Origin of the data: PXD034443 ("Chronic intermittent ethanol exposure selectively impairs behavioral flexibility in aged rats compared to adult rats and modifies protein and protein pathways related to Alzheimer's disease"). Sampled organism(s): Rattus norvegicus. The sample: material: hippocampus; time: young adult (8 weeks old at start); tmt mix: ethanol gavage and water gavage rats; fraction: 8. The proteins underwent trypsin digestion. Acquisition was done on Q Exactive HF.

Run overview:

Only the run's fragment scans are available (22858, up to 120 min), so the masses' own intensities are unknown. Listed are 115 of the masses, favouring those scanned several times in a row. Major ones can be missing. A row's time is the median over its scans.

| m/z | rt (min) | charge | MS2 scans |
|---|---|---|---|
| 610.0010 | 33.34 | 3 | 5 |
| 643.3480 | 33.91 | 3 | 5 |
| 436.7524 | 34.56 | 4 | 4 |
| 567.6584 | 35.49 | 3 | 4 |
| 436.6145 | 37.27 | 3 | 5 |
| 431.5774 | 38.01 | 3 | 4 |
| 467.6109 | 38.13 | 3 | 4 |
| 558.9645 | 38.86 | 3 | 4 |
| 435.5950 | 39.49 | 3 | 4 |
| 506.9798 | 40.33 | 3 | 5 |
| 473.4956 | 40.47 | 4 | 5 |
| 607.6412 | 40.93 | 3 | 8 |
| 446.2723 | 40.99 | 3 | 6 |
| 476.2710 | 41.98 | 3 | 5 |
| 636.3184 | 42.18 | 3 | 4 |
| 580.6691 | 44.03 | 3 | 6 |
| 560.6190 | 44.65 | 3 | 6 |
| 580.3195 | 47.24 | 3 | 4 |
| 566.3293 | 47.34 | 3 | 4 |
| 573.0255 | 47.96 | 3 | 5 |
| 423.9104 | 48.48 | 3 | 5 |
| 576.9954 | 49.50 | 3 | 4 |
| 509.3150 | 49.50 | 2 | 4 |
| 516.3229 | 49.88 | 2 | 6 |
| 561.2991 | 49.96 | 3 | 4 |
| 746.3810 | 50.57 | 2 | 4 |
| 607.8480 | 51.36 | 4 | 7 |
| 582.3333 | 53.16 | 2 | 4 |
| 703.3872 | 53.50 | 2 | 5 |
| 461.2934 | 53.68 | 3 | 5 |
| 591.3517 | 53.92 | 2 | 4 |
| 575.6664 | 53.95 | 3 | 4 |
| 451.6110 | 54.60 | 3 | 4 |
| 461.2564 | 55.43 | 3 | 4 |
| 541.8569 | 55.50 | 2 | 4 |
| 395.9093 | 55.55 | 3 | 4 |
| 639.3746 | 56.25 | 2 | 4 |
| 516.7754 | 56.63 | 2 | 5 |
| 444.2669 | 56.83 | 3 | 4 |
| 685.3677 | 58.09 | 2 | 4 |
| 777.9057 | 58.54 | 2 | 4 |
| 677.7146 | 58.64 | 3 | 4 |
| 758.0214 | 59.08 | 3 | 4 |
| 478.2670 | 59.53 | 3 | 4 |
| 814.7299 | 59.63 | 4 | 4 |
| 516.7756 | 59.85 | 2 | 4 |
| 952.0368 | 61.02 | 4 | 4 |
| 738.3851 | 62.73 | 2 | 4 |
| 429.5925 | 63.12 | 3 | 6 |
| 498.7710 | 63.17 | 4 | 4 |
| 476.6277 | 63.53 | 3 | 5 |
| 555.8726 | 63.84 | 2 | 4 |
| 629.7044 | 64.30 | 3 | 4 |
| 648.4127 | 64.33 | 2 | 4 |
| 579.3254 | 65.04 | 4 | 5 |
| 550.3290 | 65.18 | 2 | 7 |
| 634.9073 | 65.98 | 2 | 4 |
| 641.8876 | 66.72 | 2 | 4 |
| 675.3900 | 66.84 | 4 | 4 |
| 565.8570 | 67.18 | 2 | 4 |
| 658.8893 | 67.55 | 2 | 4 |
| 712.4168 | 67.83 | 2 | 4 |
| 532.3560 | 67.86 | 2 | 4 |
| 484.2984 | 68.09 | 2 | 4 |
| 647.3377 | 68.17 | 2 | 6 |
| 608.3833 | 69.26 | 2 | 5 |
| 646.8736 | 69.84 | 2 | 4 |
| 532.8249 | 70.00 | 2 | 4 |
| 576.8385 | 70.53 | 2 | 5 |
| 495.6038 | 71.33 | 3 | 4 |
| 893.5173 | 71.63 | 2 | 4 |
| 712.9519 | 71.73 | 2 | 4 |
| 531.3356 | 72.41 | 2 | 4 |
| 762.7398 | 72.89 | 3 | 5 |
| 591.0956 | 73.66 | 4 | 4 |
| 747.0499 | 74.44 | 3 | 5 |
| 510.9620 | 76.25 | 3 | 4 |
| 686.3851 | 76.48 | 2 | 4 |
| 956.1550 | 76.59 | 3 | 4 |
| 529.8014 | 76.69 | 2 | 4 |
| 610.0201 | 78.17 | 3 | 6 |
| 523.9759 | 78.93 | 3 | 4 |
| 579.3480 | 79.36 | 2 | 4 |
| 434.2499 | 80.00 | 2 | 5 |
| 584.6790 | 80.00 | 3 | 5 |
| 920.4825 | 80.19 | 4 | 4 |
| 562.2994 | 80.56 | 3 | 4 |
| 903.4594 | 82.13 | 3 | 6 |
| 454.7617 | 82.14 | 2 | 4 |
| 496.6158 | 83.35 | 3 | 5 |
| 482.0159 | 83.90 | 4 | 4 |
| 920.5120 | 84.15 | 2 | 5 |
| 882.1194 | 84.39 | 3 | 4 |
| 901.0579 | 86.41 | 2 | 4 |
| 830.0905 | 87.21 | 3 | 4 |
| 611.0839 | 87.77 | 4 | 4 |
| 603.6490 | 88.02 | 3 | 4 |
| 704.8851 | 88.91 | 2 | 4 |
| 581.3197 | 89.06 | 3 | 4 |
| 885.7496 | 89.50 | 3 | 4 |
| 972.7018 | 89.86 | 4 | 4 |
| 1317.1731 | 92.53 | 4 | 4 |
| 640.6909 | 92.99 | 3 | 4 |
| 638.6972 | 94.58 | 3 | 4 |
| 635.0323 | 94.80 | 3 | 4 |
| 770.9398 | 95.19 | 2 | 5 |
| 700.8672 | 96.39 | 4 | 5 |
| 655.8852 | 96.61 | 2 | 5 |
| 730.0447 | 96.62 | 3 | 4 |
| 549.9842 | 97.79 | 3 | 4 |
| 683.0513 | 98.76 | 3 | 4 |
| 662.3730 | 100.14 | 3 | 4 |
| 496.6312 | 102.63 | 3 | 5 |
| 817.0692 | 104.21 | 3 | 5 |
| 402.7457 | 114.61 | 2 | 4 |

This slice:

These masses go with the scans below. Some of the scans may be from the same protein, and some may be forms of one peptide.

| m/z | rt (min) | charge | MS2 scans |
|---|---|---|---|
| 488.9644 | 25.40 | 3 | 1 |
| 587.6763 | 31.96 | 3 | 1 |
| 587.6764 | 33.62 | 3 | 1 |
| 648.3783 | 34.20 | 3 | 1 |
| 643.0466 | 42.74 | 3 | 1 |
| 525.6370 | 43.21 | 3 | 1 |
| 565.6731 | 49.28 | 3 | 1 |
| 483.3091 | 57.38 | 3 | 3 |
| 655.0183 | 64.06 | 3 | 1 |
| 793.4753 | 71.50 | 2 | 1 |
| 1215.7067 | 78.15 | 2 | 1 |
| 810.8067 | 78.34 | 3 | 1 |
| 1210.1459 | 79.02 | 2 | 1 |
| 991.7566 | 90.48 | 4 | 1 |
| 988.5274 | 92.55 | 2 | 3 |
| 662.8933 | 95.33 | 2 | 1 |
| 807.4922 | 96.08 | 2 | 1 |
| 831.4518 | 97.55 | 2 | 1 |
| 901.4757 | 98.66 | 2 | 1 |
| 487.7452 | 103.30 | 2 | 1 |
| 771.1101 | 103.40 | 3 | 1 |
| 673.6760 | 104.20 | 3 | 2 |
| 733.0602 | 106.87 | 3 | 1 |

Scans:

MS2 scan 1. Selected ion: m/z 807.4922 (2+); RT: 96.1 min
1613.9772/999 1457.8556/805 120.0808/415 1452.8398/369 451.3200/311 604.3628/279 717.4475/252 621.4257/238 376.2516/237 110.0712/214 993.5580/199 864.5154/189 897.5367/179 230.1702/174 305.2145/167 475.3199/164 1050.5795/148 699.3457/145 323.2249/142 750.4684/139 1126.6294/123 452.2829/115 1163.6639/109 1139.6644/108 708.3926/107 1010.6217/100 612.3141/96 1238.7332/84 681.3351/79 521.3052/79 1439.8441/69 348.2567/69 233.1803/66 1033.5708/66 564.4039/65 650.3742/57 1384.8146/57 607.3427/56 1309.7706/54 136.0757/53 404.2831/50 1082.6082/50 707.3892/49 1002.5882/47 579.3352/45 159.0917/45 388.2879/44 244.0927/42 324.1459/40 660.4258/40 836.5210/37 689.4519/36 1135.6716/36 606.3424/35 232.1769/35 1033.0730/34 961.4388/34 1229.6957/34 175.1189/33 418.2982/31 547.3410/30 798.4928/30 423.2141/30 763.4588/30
Peak assignments:
451.32	y1 +K(+304.21)
564.40	y2 +L
621.43	y3 +G
750.47	y4 +E
897.54	y5 +F
1010.62	y6 +L
1139.66	y7 +E
1238.73	y8 +V
376.25	b1 +(+304.21)-A
475.32	b2 +V
604.36	b3 +E
717.45	b4 +L
864.52	b5 +F
993.56	b6 +E
1050.58	b7 +G
1163.66	b8 +L
348.26	a1
689.45	a4
836.52	a5
1135.67	a8
798.49	prec-H2O^2
1613.98	prec
120.08	imm(F)
305.21	tag ion
Top hit: (+304.21)-AVELFEGLK(+304.21)
P(correct): 0.99
Other contenders: none

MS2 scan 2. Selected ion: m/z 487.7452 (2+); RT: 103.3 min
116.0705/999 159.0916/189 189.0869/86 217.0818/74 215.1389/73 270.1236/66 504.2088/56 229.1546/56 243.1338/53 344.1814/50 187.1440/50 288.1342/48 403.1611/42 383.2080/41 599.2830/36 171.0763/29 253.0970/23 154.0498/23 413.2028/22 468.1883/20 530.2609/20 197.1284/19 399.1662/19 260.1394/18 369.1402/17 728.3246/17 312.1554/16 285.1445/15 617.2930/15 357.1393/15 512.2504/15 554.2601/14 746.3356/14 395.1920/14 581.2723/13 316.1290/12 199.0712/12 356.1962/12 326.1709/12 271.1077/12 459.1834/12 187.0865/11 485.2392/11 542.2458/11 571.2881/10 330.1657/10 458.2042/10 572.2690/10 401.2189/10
Peak assignments:
116.07	y1 +P
229.15	y2 +L
217.08	b2 +SE
403.16	b3 +W
504.21	b4 +T
617.29	b5 +L
746.34	b6 +E
199.07	b2-H2O
599.28	b5-H2O
728.32	b6-H2O
189.09	a2
187.14	int TL-CO
197.13	int TL-H2O
215.14	int TL
243.13	int LE
260.14	int WT-CO
270.12	int WT-H2O
288.13	int WT
316.13	int EW
326.17	int TLE-H2O
344.18	int TLE
383.21	int WTL-H2O
401.22	int WTL
530.26	int EWTL
159.09	imm(W)
Top hit: SEWTLELP
P(correct): 0.99
Other contenders: none

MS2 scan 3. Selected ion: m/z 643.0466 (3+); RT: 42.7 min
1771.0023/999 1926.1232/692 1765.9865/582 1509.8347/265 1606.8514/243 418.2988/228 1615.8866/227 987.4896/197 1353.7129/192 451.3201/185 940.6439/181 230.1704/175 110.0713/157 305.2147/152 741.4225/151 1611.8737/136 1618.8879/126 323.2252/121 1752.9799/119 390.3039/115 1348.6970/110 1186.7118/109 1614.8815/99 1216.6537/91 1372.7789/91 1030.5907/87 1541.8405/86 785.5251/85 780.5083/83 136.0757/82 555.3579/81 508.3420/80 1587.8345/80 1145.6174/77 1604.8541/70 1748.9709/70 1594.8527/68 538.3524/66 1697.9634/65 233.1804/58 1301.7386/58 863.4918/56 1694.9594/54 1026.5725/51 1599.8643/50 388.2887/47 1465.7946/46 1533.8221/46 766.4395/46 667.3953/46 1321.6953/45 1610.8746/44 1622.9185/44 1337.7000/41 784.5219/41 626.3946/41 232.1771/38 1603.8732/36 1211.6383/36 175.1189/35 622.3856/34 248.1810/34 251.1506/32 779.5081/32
Peak assignments:
451.32	y1 +K(+304.21)
940.64	y3 +GK(+304.21)
1186.71	y5 +MD
1301.74	y6 +D
1372.78	y7 +A
1509.83	y8 +H
418.30	b1 +(+304.21)-I
555.36	b2 +H
626.39	b3 +A
741.42	b4 +D
987.49	b6 +MD
390.30	a1
110.07	imm(H)
305.21	tag ion
Top hit: (+304.21)-IHADMDGK(+304.21)K(+304.21)
P(correct): 0.98
Other contenders: none

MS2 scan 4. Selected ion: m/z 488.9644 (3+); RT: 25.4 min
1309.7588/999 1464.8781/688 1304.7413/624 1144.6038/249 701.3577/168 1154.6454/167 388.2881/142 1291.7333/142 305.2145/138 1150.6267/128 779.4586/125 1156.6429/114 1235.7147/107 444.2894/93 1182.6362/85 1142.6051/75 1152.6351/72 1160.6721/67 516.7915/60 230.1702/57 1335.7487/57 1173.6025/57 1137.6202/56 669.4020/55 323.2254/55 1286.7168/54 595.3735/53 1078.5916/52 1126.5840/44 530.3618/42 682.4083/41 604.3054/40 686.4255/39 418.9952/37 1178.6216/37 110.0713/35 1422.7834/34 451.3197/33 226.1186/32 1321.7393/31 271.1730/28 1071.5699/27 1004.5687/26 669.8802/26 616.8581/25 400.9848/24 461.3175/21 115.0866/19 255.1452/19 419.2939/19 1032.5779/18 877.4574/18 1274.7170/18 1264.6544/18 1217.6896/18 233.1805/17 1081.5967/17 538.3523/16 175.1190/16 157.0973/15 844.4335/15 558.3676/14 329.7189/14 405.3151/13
Peak assignments:
451.32	y1 +K(+304.21)
538.35	y2 +S
595.37	y3 +G
682.41	y4 +S
779.46	y5 +P
1004.57	y7 +PQ
461.32	b1 +(+304.21)-R
558.37	b2 +P
686.43	b3 +Q
271.17	b2-NH3^2
669.40	b3-NH3
1464.88	prec
305.21	tag ion
Top hit: (+304.21)-RPQPSGSK(+304.21)
P(correct): 0.90
Other contenders: none

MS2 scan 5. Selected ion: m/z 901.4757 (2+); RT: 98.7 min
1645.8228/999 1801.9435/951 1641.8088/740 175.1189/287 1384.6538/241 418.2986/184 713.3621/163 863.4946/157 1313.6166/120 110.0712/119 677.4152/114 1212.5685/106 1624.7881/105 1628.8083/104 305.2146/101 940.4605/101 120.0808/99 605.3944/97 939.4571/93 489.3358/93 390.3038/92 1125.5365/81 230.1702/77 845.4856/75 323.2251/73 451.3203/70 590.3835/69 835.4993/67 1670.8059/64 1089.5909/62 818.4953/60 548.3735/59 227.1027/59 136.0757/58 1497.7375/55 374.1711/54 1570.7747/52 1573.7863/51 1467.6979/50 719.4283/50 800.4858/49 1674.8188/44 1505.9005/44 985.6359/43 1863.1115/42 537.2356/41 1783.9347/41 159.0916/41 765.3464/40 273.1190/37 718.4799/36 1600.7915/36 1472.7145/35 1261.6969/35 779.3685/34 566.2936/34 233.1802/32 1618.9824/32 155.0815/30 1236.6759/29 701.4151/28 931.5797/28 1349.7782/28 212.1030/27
Peak assignments:
175.12	y1 +R
566.29	y4 +YID
713.36	y5 +F
939.46	y7 +PE
1125.54	y8 +W
1212.57	y9 +S
1313.62	y10 +T
1384.65	y11 +A
418.30	b1 +(+304.21)-L
489.34	b2 +A
590.38	b3 +T
677.42	b4 +S
863.49	b5 +W
1089.59	b7 +PE
273.12	y2-NH3
845.49	b5-H2O
390.30	a1
835.50	a5
1801.94	prec
374.17	int PEF
537.24	int PEFY
765.35	int PEFYID
120.08	imm(F)
136.08	imm(Y)
159.09	imm(W)
305.21	tag ion
940.46	y7 iso1
Top hit: (+304.21)-LATSWPEFYIDR
P(correct): 0.99
Other contenders: none

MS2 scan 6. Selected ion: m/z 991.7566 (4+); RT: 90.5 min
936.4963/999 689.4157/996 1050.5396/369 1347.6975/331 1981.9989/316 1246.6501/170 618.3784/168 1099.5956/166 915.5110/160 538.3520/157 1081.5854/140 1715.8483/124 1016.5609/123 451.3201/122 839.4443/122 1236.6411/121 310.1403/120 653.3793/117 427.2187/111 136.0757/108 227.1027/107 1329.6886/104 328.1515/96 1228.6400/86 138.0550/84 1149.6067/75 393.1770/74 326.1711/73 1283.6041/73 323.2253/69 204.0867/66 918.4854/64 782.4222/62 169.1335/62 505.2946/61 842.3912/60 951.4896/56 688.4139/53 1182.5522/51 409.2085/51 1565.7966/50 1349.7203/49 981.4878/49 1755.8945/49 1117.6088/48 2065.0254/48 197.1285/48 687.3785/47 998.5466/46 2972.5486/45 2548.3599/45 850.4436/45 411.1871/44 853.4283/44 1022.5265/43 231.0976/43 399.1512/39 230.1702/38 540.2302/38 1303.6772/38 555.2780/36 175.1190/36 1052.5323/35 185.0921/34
Peak assignments:
451.32	y1 +K(+304.21)
538.35	y2 +S
653.38	y3 +D
782.42	y4 +E
839.44	y5 +G
936.50	y6 +P
1050.54	y7 +N
1149.61	y8 +V
1236.64	y9 +S
1349.72	y10 +L
1565.80	y12 +TD
505.29	b2 +(+304.21)-AE
618.38	b3 +L
689.42	b4 +A
915.51	b6 +PE
1016.56	b7 +T
1117.61	b8 +T
1246.65	b9 +E
1347.70	b10 +T
918.49	y6-H2O
998.55	b7-H2O
1099.60	b8-H2O
1228.64	b9-H2O
1329.69	b10-H2O
1755.89	b14-H2O
1982.00	b16-H2O
169.13	int PV-CO
197.13	int PV
227.10	int PE
231.10	int ET
310.14	int PET-H2O
326.17	int PVE
328.15	int PET
399.15	int PGED
427.22	int ETPV
555.28	int PETVQ
Top hit: (+304.21)-AELAPETTETPVETPETVQATDLSVNPGEDSK(+304.21)
P(correct): 0.99
Other contenders: none

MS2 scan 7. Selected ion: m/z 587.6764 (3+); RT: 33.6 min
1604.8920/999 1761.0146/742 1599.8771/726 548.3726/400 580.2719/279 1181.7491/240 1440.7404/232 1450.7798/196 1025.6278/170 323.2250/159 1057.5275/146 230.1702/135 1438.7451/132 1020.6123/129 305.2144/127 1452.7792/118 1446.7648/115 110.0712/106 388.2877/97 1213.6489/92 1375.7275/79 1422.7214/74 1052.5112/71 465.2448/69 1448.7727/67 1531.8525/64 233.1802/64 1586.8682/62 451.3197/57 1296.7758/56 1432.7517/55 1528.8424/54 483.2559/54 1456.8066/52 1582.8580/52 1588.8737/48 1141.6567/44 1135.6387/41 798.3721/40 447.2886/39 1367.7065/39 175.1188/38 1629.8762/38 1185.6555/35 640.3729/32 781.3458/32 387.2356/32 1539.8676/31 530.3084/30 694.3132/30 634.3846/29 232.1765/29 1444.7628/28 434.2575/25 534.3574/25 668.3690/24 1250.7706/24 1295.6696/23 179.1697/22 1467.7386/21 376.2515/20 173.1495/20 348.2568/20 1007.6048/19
Peak assignments:
451.32	y1 +K(+304.21)
548.37	y2 +P
534.36	y4^2 +SK(+304.21)
1181.75	y5 +N
1296.78	y6 +N(+0.98)
465.24	b1 +(+304.21)-C(+57.02)
580.27	b2 +N(+0.98)
694.31	b3 +N
781.35	b4 +S
1213.65	b5 +K(+304.21)
640.37	y6-NH3^2
1185.66	a5
1761.01	prec
305.21	tag ion
Top hit: (+304.21)-C(+57.02)N(+0.98)NSK(+304.21)PK(+304.21)
P(correct): 0.99
Other contenders: none

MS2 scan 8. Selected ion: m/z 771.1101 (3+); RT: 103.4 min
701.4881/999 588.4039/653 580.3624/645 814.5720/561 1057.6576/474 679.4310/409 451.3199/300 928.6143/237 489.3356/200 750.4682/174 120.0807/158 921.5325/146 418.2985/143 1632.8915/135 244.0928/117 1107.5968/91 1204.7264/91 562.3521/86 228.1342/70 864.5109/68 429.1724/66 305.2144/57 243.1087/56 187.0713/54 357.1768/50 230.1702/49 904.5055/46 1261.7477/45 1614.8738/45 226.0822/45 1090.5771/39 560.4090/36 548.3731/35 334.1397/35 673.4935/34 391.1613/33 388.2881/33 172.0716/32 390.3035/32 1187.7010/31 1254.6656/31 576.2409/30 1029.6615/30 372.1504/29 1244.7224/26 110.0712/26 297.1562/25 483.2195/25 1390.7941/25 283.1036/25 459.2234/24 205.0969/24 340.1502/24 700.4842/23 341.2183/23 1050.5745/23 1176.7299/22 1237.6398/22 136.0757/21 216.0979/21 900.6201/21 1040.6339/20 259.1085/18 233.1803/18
Peak assignments:
451.32	y1 +K(+304.21)
580.36	y2 +E
679.43	y3 +V
750.47	y4 +A
864.51	y5 +N
921.53	y6 +G
1050.57	y7 +E
1107.60	y8 +G
1254.67	y9 +F
418.30	b1 +(+304.21)-I
489.34	b2 +A
588.40	b3 +V
701.49	b4 +I
814.57	b5 +L
928.61	b6 +N
1057.66	b7 +E
1204.73	b8 +F
1261.75	b9 +G
1390.79	b10 +E
1632.89	b13 +GNA
562.35	y2-H2O
904.51	y6-NH3
1090.58	y8-NH3
1237.64	y9-NH3
1040.63	b7-NH3
1187.70	b8-NH3
1244.72	b9-NH3
1614.87	b13-H2O
390.30	a1
560.41	a3
673.49	a4
900.62	a6
1029.66	a7
1176.73	a8
172.07	int GN
187.07	int GE
205.10	int FG
216.10	int NE-CO
226.08	int NE-H2O
228.13	int LN
243.11	int GNA
244.09	int NE
334.14	int EFG
341.22	int ILN
357.18	int LNE
372.15	int EGNA
391.16	int NEF
120.08	imm(F)
305.21	tag ion
Top hit: (+304.21)-IAVILNEFGEGNAVEK(+304.21)
P(correct): 0.99
Other contenders: none

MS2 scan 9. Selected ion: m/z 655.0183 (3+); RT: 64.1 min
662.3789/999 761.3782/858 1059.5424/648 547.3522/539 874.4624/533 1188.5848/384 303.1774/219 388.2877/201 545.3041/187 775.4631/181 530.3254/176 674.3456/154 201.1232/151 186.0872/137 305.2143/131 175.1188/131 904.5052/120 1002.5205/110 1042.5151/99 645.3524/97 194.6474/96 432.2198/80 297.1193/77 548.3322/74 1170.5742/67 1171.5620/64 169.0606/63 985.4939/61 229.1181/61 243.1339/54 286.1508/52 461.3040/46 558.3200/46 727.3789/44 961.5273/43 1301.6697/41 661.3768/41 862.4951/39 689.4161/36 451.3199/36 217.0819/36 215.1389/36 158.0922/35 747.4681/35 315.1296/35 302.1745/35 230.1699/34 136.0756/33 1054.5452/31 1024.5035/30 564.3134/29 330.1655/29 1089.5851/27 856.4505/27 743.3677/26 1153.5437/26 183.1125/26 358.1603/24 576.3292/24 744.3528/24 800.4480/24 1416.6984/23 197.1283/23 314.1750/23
Peak assignments:
175.12	y1 +R
303.18	y2 +Q
432.22	y3 +E
545.30	y4 +L
674.35	y5 +E
761.38	y6 +S
874.46	y7 +L
1002.52	y8 +Q
1059.54	y9 +G
1188.58	y10 +E
1301.67	y11 +L
1416.70	y12 +D
547.35	b2 +NK(+304.21)
662.38	b3 +D
775.46	b4 +L
904.51	b5 +E
961.53	b6 +G
1089.59	b7 +Q
645.35	b9^2 +LS
158.09	y1-NH3
286.15	y2-NH3
743.37	y6-H2O
744.35	y6-NH3
856.45	y7-H2O
985.49	y8-NH3
1042.52	y9-NH3
1170.57	y10-H2O
1171.56	y10-NH3
530.33	b2-NH3
747.47	a4
183.11	int LS-H2O
186.09	int GQ
201.12	int LS
215.14	int LE-CO
217.08	int SE
229.12	int DL
243.13	int LE
297.12	int EGQ-H2O
315.13	int EGQ
330.17	int LSE
358.16	int DLE
548.33	int K(+304.21)D
305.21	tag ion
Top hit: NK(+304.21)DLEGQLSELEQR
P(correct): 0.99
Other contenders: none

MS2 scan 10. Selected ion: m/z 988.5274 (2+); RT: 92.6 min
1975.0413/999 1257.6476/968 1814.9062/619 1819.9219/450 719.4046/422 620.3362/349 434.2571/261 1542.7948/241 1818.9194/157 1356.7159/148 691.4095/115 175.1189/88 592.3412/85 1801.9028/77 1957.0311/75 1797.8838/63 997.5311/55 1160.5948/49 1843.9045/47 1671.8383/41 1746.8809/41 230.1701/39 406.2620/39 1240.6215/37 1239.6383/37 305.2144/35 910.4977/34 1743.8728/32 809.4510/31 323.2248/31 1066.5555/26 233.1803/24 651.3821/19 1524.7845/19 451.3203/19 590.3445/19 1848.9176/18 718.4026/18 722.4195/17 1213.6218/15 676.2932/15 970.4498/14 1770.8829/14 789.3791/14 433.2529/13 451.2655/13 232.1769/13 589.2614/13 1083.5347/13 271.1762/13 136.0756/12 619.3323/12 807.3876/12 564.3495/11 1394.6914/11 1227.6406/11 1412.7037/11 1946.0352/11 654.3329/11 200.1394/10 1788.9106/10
Peak assignments:
175.12	y1 +R
451.27	y3 +YI
564.35	y4 +L
651.38	y5 +S
722.42	y6 +A
809.45	y7 +S
910.50	y8 +T
997.53	y9 +S
1160.59	y10 +Y
1257.65	y11 +P
1356.72	y12 +V
1542.79	y13 +W
434.26	b1 +(+304.21)-E
620.34	b2 +W
719.40	b3 +V
1066.56	b6 +PYS
1412.70	b10
271.18	y2-NH3
433.25	y3-H2O
1239.64	y11-H2O
1240.62	y11-NH3
1524.78	y13-H2O
1394.69	b10-H2O
406.26	a1
592.34	a2
691.41	a3
136.08	imm(Y)
305.21	tag ion
Top hit: (+304.21)-EWVPYSTSASLYIR
P(correct): 0.99
Other contenders: none

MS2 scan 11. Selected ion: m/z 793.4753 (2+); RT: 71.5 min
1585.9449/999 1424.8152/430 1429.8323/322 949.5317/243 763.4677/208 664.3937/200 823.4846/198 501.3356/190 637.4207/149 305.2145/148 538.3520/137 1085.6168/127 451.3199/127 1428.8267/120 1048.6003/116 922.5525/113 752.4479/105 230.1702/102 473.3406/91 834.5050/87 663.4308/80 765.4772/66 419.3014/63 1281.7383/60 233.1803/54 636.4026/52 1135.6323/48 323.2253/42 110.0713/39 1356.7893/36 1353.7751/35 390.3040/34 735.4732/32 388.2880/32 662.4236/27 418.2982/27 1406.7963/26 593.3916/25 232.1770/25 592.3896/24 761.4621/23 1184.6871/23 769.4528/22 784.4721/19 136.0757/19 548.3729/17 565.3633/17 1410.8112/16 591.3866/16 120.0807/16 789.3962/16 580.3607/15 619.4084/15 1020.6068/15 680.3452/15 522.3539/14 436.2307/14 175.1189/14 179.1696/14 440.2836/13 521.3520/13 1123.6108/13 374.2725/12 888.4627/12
Peak assignments:
451.32	y1 +K(+304.21)
538.35	y2 +S
637.42	y3 +V
752.45	y4 +D
823.48	y5 +A
922.55	y6 +V
1085.62	y7 +Y
1184.69	y8 +V
501.34	b2 +(+304.21)-PV
664.39	b3 +Y
763.47	b4 +V
834.51	b5 +A
949.53	b6 +D
1048.60	b7 +V
1135.63	b8 +S
619.41	y3-H2O
374.27	a1
473.34	a2
636.40	a3
735.47	a4
1020.61	a7
784.47	prec-H2O^2
1585.94	prec
136.08	imm(Y)
305.21	tag ion
Top hit: (+304.21)-PVYVADVSK(+304.21)
P(correct): 0.99
Other contenders: none

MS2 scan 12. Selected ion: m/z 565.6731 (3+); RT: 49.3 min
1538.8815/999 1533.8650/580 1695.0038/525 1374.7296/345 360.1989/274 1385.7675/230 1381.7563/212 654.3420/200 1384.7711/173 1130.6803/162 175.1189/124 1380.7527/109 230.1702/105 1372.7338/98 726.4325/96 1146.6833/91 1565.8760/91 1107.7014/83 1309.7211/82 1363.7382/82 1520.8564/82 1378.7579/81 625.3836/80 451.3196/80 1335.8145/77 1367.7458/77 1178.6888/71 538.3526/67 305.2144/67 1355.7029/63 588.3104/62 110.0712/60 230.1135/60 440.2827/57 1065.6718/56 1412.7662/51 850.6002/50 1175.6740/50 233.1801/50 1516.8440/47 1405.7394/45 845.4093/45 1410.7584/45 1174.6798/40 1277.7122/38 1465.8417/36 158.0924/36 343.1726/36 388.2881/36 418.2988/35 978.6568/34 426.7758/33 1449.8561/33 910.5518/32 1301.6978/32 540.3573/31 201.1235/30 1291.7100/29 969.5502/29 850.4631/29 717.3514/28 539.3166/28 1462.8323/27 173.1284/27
Peak assignments:
175.12	y1 +R
360.20	y3 +NA
588.31	y5 +ID
717.35	y6 +E
845.41	y7 +Q
1277.71	y8 +K(+304.21)
418.30	b1 +(+304.21)-L
850.60	b2 +K(+304.21)
978.66	b3 +Q
1107.70	b4 +E
1335.81	b6 +ID
1449.86	b7 +N
158.09	y1-NH3
343.17	y3-NH3
1695.00	prec
305.21	tag ion
Top hit: (+304.21)-LK(+304.21)QEIDNAR
P(correct): 0.90
Other contenders: none

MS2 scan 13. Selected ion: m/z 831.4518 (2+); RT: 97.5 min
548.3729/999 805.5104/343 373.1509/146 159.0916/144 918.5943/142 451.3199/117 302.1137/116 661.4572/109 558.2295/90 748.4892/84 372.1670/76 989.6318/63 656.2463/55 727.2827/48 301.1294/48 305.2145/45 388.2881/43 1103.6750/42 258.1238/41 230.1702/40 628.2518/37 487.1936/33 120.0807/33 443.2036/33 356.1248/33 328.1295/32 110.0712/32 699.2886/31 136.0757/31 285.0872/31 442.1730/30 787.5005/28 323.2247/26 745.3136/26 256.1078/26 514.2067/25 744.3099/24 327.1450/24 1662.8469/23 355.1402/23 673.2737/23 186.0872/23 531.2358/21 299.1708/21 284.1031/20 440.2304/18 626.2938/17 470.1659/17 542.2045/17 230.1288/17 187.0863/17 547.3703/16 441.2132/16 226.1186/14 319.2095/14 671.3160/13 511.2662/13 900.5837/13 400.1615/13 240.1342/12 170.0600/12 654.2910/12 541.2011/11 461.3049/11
Peak assignments:
451.32	y1 +K(+304.21)
548.37	y2 +P
661.46	y3 +L
748.49	y4 +S
805.51	y5 +G
918.59	y6 +L
989.63	y7 +A
1103.68	y8 +N
302.11	b2 +WD
373.15	b3 +A
673.27	b5 +WN
744.31	b6 +A
787.50	y5-H2O
900.58	y6-H2O
284.10	b2-H2O
355.14	b3-H2O
656.25	b5-NH3
727.28	b6-NH3
186.09	int NA
230.13	int AW-CO
258.12	int AW
299.17	int NAL
301.13	int WN
372.17	int AWN
443.20	int AWNA
487.19	int DAWN
159.09	imm(W)
305.21	tag ion
Top hit: WDAWNALGSLPK(+304.21)
P(correct): 0.99
Other contenders: none

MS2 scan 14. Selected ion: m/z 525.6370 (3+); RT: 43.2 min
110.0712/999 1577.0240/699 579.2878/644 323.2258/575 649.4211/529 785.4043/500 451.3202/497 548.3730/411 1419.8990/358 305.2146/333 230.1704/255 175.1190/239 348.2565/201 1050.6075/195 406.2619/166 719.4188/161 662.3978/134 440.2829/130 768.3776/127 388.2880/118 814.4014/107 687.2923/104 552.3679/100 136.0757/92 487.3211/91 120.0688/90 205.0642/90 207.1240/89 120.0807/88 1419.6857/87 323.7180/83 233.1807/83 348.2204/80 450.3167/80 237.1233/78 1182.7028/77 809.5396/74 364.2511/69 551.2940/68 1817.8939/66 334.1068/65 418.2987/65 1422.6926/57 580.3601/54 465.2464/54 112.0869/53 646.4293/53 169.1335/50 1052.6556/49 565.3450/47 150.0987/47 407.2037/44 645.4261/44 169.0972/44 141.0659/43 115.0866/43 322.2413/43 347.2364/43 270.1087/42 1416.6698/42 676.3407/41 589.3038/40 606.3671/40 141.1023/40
Peak assignments:
451.32	y1 +K(+304.21)
552.37	y2 +T
649.42	y3 +P
465.25	b1 +(+304.21)-C(+57.02)
579.29	b2 +N
676.34	b3 +P
407.20	b4^2 +H
551.29	a2
110.07	imm(H)
305.21	tag ion
Top hit: (+304.21)-C(+57.02)NPHLPTK(+304.21)
P(correct): 0.99
Other contenders: none

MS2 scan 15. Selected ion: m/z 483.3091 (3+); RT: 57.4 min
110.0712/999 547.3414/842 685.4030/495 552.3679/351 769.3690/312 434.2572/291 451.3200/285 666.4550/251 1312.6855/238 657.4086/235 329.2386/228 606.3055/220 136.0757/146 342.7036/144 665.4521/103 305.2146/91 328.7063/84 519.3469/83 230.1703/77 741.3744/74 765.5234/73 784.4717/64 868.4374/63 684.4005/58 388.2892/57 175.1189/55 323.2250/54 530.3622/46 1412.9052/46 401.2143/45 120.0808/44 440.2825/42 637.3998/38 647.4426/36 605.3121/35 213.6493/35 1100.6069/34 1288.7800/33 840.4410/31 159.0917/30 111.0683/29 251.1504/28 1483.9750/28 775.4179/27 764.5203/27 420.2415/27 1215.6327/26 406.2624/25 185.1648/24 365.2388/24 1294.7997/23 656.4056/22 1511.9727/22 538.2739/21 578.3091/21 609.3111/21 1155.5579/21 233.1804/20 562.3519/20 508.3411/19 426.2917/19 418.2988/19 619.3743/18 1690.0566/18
Peak assignments:
451.32	y1 +K(+304.21)
552.37	y2 +T
665.45	y3 +L
764.52	y4 +V
434.26	b1 +(+304.21)-E
547.34	b2 +L
684.40	b3 +H
342.70	b3^2
647.44	y3-H2O
406.26	a1
519.35	a2
656.41	a3
251.15	int LH
110.07	imm(H)
305.21	tag ion
Top hit: (+304.21)-ELHVLTK(+304.21)
P(correct): 0.99
Other contenders: none

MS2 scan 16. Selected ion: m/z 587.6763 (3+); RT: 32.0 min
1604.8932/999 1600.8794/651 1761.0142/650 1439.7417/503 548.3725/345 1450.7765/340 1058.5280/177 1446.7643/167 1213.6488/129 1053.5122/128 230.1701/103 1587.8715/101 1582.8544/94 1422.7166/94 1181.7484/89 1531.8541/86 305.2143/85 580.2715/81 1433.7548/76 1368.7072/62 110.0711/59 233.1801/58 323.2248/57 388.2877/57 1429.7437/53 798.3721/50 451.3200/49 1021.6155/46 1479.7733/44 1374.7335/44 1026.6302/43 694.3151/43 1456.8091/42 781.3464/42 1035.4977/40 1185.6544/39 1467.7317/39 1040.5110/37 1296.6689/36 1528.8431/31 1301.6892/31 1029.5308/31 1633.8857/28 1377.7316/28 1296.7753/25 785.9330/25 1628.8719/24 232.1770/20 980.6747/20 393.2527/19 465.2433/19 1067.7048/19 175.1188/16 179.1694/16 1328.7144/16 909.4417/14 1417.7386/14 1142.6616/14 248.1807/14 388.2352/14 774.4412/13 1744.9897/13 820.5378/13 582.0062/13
Same precursor as scan 7, but 2 min earlier. Shared peaks include that scan's b2, b3, b4, b5, y1, y2, y5 and y6.
Peak assignments:
451.32	y1 +K(+304.21)
548.37	y2 +P
980.67	y3 +K(+304.21)
1067.70	y4 +S
1181.75	y5 +N
1296.78	y6 +N(+0.98)
465.24	b1 +(+304.21)-C(+57.02)
580.27	b2 +N(+0.98)
694.32	b3 +N
781.35	b4 +S
1213.65	b5 +K(+304.21)
1185.65	a5
582.01	prec-NH3^3
1761.01	prec
305.21	tag ion
Top hit: (+304.21)-C(+57.02)N(+0.98)NSK(+304.21)PK(+304.21)
P(correct): 0.90
Other contenders: none

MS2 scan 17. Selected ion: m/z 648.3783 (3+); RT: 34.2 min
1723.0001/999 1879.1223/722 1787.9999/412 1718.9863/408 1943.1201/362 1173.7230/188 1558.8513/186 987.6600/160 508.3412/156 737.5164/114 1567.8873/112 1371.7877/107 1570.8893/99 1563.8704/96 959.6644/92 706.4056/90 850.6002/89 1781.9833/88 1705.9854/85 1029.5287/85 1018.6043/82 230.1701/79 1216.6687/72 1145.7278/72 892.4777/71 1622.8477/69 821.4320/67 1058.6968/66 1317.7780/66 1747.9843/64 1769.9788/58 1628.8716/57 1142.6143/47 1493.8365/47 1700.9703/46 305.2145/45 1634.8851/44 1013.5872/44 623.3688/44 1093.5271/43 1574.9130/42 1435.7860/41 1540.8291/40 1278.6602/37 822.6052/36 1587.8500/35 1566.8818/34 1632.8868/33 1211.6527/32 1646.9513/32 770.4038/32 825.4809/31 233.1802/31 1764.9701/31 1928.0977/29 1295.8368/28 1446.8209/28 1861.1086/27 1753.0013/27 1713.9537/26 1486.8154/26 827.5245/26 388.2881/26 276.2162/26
Peak assignments:
508.34	y2 +GK(+304.21)
623.37	y3 +D
770.40	y4 +M(+15.99)
1093.53	y7 +HAD
737.52	b1 +(+304.21)-K(+304.21)
850.60	b2 +I
987.66	b3 +H
1058.70	b4 +A
1173.72	b5 +D
1435.79	b7 +M(+15.99)D
706.41	y4-CH4SO
821.43	y5-CH4SO
1029.53	y7-CH4SO
1142.61	y8-CH4SO
1371.79	b7-CH4SO
822.61	a2
959.66	a3
1145.73	a5
1943.12	prec
305.21	tag ion
Top hit: (+304.21)-K(+304.21)IHADM(+15.99)DGK(+304.21)
P(correct): 0.99
Other contenders: none

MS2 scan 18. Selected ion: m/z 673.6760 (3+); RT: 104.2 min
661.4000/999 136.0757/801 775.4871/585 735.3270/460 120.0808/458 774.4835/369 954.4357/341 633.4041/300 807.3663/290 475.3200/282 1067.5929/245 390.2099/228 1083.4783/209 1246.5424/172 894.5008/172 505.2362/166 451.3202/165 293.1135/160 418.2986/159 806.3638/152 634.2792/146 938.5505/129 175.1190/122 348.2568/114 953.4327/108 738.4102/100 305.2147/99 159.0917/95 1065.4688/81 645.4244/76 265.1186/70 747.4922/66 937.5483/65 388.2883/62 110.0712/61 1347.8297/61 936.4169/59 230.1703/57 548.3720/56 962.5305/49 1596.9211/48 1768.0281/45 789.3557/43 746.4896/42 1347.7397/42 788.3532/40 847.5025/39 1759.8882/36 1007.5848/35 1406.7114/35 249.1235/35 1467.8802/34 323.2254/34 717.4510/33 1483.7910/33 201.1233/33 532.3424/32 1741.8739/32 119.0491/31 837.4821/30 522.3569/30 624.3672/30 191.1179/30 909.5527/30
Peak assignments:
175.12	y1 +R
390.21	y3 +SQ
505.24	y4 +D
634.28	y5 +E
735.33	y6 +T
806.36	y7 +A
953.43	y8 +F
418.30	b1 +(+304.21)-L
475.32	b2 +G
661.40	b3 +W
774.48	b4 +I
937.55	b5 +Y
788.35	y7-H2O
633.40	a3
746.49	a4
909.55	a5
265.12	int YE-CO
293.11	int YE
120.08	imm(F)
136.08	imm(Y)
159.09	imm(W)
305.21	tag ion
Top hit: (+304.21)-LGWIYEFATEDSQR
P(correct): 0.99
Other contenders: none

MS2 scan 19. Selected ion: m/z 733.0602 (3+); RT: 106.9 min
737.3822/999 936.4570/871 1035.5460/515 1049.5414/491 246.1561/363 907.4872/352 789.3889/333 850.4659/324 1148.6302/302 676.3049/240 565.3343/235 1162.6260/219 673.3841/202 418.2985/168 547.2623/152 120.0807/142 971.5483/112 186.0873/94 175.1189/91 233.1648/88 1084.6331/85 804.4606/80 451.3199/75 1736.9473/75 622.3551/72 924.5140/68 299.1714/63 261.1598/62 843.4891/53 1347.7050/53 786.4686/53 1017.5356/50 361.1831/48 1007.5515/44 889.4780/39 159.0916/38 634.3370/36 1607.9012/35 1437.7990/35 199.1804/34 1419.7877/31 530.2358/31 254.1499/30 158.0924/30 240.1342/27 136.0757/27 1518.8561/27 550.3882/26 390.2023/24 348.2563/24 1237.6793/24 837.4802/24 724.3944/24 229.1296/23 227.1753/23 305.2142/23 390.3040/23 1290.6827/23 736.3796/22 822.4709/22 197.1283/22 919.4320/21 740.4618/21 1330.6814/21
Peak assignments:
175.12	y1 +R
246.16	y2 +A
361.18	y3 +D
547.26	y4 +W
676.30	y5 +E
789.39	y6 +L
936.46	y7 +F
1049.54	y8 +I
1162.63	y9 +L
1290.68	y10 +Q
1347.71	y11 +G
418.30	b1 +(+304.21)-L
565.33	b2 +M(+15.99)
622.36	b3 +G
737.38	b4 +D
850.47	b5 +L
907.49	b6 +G
1035.55	b7 +Q
1148.63	b8 +L
158.09	y1-NH3
229.13	y2-NH3
530.24	y4-NH3
919.43	y7-NH3
1330.68	y11-NH3
673.38	b4-CH4SO
786.47	b5-CH4SO
843.49	b6-CH4SO
889.48	b6-H2O
971.55	b7-CH4SO
1017.54	b7-H2O
1084.63	b8-CH4SO
390.30	a1
822.47	a5
1007.55	a7
186.09	int GQ
199.18	int LI-CO
227.18	int LI
233.16	int IF-CO
261.16	int IF
299.17	int LGQ
390.20	int FLE
120.08	imm(F)
159.09	imm(W)
305.21	tag ion
Top hit: (+304.21)-LM(+15.99)GDLGQLIFLEWDAR
P(correct): 0.99
Other contenders: none

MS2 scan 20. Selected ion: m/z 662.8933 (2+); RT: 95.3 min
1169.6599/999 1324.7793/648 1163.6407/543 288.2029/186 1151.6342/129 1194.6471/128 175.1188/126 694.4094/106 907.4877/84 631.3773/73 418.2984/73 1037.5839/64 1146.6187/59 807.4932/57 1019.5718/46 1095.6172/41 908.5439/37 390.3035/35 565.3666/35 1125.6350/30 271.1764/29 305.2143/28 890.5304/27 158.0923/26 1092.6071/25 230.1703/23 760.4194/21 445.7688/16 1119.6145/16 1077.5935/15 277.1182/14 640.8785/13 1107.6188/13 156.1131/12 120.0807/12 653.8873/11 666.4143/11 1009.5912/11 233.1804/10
Peak assignments:
175.12	y1 +R
288.20	y2 +L
631.38	y5 +LTE
760.42	y6 +E
907.49	y7 +F
418.30	b1 +(+304.21)-I
565.37	b2 +F
694.41	b3 +E
807.49	b4 +L
908.54	b5 +T
1037.58	b6 +E
158.09	y1-NH3
271.18	y2-NH3
890.53	b5-H2O
1019.57	b6-H2O
390.30	a1
666.41	a3
1009.59	a6
653.89	prec-H2O^2
1324.78	prec
120.08	imm(F)
305.21	tag ion
Top hit: (+304.21)-IFELTELR
P(correct): 0.99
Other contenders: none

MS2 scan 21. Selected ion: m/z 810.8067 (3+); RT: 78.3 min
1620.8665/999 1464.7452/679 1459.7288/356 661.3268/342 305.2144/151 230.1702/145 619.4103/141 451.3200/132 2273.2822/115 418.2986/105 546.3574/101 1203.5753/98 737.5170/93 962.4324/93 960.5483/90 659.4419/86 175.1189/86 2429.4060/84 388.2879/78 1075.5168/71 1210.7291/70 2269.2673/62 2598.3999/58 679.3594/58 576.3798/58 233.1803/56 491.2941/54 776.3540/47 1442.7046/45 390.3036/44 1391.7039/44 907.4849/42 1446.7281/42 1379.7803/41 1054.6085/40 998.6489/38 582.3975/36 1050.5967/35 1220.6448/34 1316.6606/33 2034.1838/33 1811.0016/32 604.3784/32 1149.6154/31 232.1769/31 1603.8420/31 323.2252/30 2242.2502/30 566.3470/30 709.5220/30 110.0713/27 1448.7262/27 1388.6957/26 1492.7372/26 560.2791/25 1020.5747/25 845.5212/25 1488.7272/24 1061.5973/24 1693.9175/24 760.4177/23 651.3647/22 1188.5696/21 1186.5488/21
Peak assignments:
451.32	y1 +K(+304.21)
619.41	y3 +PA
491.29	b1 +(+304.21)-W
604.38	b2 +L
907.48	b5 +SSE
1020.57	b6 +I
1149.62	b7 +E
576.38	a2
305.21	tag ion
Top hit: (+304.21)-WLSSEIEETK(+304.21)PAK(+304.21)
P(correct): 0.90
Other contenders: none
Probably mixed in: (+304.21)-LQIWDTAGQER, charge 2, m/z 810.94; its peaks: y1 175.12, b2 546.36, y5 560.28, b3 659.44, y6 661.33, y7 776.35, b4 845.52, b5 960.55, y8 962.43, b6 1061.60, y9 1075.52, y10 1203.58

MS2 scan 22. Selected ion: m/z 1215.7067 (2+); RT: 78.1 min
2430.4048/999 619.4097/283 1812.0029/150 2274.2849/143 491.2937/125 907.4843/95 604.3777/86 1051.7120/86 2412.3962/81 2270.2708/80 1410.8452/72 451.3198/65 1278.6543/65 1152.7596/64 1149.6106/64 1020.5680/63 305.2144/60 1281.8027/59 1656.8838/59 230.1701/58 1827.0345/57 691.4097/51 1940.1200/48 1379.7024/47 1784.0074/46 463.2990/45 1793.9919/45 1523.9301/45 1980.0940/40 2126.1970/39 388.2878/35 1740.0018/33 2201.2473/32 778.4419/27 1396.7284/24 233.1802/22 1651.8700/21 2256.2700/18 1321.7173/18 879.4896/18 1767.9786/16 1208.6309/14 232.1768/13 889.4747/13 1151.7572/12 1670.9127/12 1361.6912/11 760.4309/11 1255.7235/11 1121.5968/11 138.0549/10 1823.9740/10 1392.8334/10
The same neutral mass as scan 21, in a different charge state and at about the same time. The peaks in common include that scan's b1, b2, b5, b6, b7, y1 and y3.
Peak assignments:
451.32	y1 +K(+304.21)
619.41	y3 +PA
1051.71	y4 +K(+304.21)
1152.76	y5 +T
1281.80	y6 +E
1410.85	y7 +E
1523.93	y8 +I
1740.00	y10 +SE
1827.03	y11 +S
1940.12	y12 +L
491.29	b1 +(+304.21)-W
604.38	b2 +L
691.41	b3 +S
778.44	b4 +S
907.48	b5 +E
1020.57	b6 +I
1149.61	b7 +E
1278.65	b8 +E
1379.70	b9 +T
1812.00	b10 +K(+304.21)
1980.09	b12 +PA
1392.83	y7-H2O
760.43	b4-H2O
889.47	b5-H2O
1361.69	b9-H2O
1793.99	b10-H2O
463.30	a1
879.49	a5
1784.01	a10
2430.40	prec
305.21	tag ion
Top hit: (+304.21)-WLSSEIEETK(+304.21)PAK(+304.21)
P(correct): 0.99
Other contenders: none

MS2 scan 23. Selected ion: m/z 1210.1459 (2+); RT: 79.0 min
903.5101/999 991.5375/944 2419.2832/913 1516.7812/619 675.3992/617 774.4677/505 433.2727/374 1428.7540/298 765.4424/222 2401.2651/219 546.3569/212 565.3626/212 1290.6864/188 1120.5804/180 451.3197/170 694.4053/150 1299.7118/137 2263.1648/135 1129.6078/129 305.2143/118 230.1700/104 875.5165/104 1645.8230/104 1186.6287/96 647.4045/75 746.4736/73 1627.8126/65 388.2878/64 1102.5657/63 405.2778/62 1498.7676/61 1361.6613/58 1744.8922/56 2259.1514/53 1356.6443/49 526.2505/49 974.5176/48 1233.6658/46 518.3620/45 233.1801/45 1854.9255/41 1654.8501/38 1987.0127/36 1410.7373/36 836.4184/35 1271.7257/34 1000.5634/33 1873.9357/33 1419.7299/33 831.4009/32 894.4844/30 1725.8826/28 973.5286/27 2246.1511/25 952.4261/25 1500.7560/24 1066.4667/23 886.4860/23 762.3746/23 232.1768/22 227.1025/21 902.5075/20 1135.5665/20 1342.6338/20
Peak assignments:
451.32	y1 +K(+304.21)
565.36	y2 +N
694.41	y3 +E
765.44	y4 +A
894.48	y5 +E
991.54	y6 +P
1120.58	y7 +E
1233.67	y8 +L
1290.69	y9 +G
1419.73	y10 +E
1516.78	y11 +P
1645.82	y12 +E
1744.89	y13 +V
1873.94	y14 +E
1987.01	y15 +L
433.27	b1 +(+304.21)-Q
546.36	b2 +L
675.40	b3 +E
774.47	b4 +V
903.51	b5 +E
1000.56	b6 +P
1129.61	b7 +E
1186.63	b8 +G
1299.71	b9 +L
1428.75	b10 +E
1654.85	b12 +PE
1725.88	b13 +A
1854.93	b14 +E
973.53	y6-H2O
974.52	y6-NH3
1102.57	y7-H2O
1498.77	y11-H2O
1627.81	y12-H2O
886.49	b5-NH3
1410.74	b10-H2O
405.28	a1
518.36	a2
647.40	a3
746.47	a4
875.52	a5
2419.28	prec
227.10	int EP
526.25	int PEGLE
305.21	tag ion
Top hit: (+304.21)-QLEVEPEGLEPEAENK(+304.21)
P(correct): 0.99
Other contenders: none

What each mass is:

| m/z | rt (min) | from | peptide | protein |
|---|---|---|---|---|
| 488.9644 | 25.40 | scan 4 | (+304.21)-RPQPSGSK(+304.21) | Lonp1 |
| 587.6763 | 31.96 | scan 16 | (+304.21)-C(+57.02)N(+0.98)NSK(+304.21)PK(+304.21) | Ptpn11 |
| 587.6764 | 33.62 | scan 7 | (+304.21)-C(+57.02)N(+0.98)NSK(+304.21)PK(+304.21) | Ptpn11 |
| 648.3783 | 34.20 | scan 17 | (+304.21)-K(+304.21)IHADM(+15.99)DGK(+304.21) | Psd3 |
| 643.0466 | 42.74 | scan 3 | (+304.21)-IHADMDGK(+304.21)K(+304.21) | Psd3 |
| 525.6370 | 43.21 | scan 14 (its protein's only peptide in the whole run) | (+304.21)-C(+57.02)NPHLPTK(+304.21) | Serinc2 (rests on one peptide) |
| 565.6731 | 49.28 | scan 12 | (+304.21)-LK(+304.21)QEIDNAR | Homer1 |
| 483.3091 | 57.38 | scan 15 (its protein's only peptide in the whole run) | (+304.21)-ELHVLTK(+304.21) | Pm20d2 (rests on one peptide) |
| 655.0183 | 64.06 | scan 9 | NK(+304.21)DLEGQLSELEQR | Homer1 |
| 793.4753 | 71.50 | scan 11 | (+304.21)-PVYVADVSK(+304.21) | Ndufa9 |
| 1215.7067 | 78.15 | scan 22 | (+304.21)-WLSSEIEETK(+304.21)PAK(+304.21) | Ndufa9 |
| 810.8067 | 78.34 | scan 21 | (+304.21)-WLSSEIEETK(+304.21)PAK(+304.21) | Ndufa9 |
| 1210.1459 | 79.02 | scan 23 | (+304.21)-QLEVEPEGLEPEAENK(+304.21) | Lonp1 |
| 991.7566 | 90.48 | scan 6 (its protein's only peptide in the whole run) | (+304.21)-AELAPETTETPVETPETVQATDLSVNPGEDSK(+304.21) | Prrt2 (rests on one peptide) |
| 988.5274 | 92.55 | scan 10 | (+304.21)-EWVPYSTSASLYIR | Bcat1 |
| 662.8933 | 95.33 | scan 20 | (+304.21)-IFELTELR | Homer1 |
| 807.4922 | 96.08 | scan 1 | (+304.21)-AVELFEGLK(+304.21) | Bcat1 |
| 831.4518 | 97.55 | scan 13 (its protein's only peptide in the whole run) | WDAWNALGSLPK(+304.21) | Eci2 (rests on one peptide) |
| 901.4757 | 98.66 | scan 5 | (+304.21)-LATSWPEFYIDR | Daam2 |
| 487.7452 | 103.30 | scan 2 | SEWTLELP | Bcat1 |
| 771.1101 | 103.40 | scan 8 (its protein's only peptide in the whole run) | (+304.21)-IAVILNEFGEGNAVEK(+304.21) | Zng1a (rests on one peptide) |
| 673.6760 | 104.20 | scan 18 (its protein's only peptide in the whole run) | (+304.21)-LGWIYEFATEDSQR | Ypel5 (rests on one peptide) |
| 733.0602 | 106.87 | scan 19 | (+304.21)-LM(+15.99)GDLGQLIFLEWDAR | Ndufa9 |

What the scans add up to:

- Scans 1, 2 and 10: 3 peptides of Branched-chain-amino-acid aminotransferase, cytosolic (Bcat1, P54690). These scans cover residues 116-124, 175-188 and 404-411 of its 411 residues.
- Scans 3 and 17: 2 peptides of Pleckstrin and Sec7 domain containing 3 (Psd3, A0A8I5Y8H6). These scans cover residues 1043-1052 of its 1296 residues.
- Scans 4 and 23: 2 peptides of Lon protease homolog, mitochondrial (Lonp1, Q924S5). These scans cover residues 207-222 and 776-783 of its 950 residues.
- Scans 9, 12 and 20: 3 peptides of Homer protein homolog 1 (Homer1, Q9Z214). These scans cover residues 282-290, 310-323 and 349-356 of its 366 residues.
- Scans 11, 19, 21 and 22: 3 peptides of NADH dehydrogenase [ubiquinone] 1 alpha subcomplex subunit 9, mitochondrial (Ndufa9, Q5BK63). These scans cover residues 96-111, 239-247 and 361-373 of its 377 residues.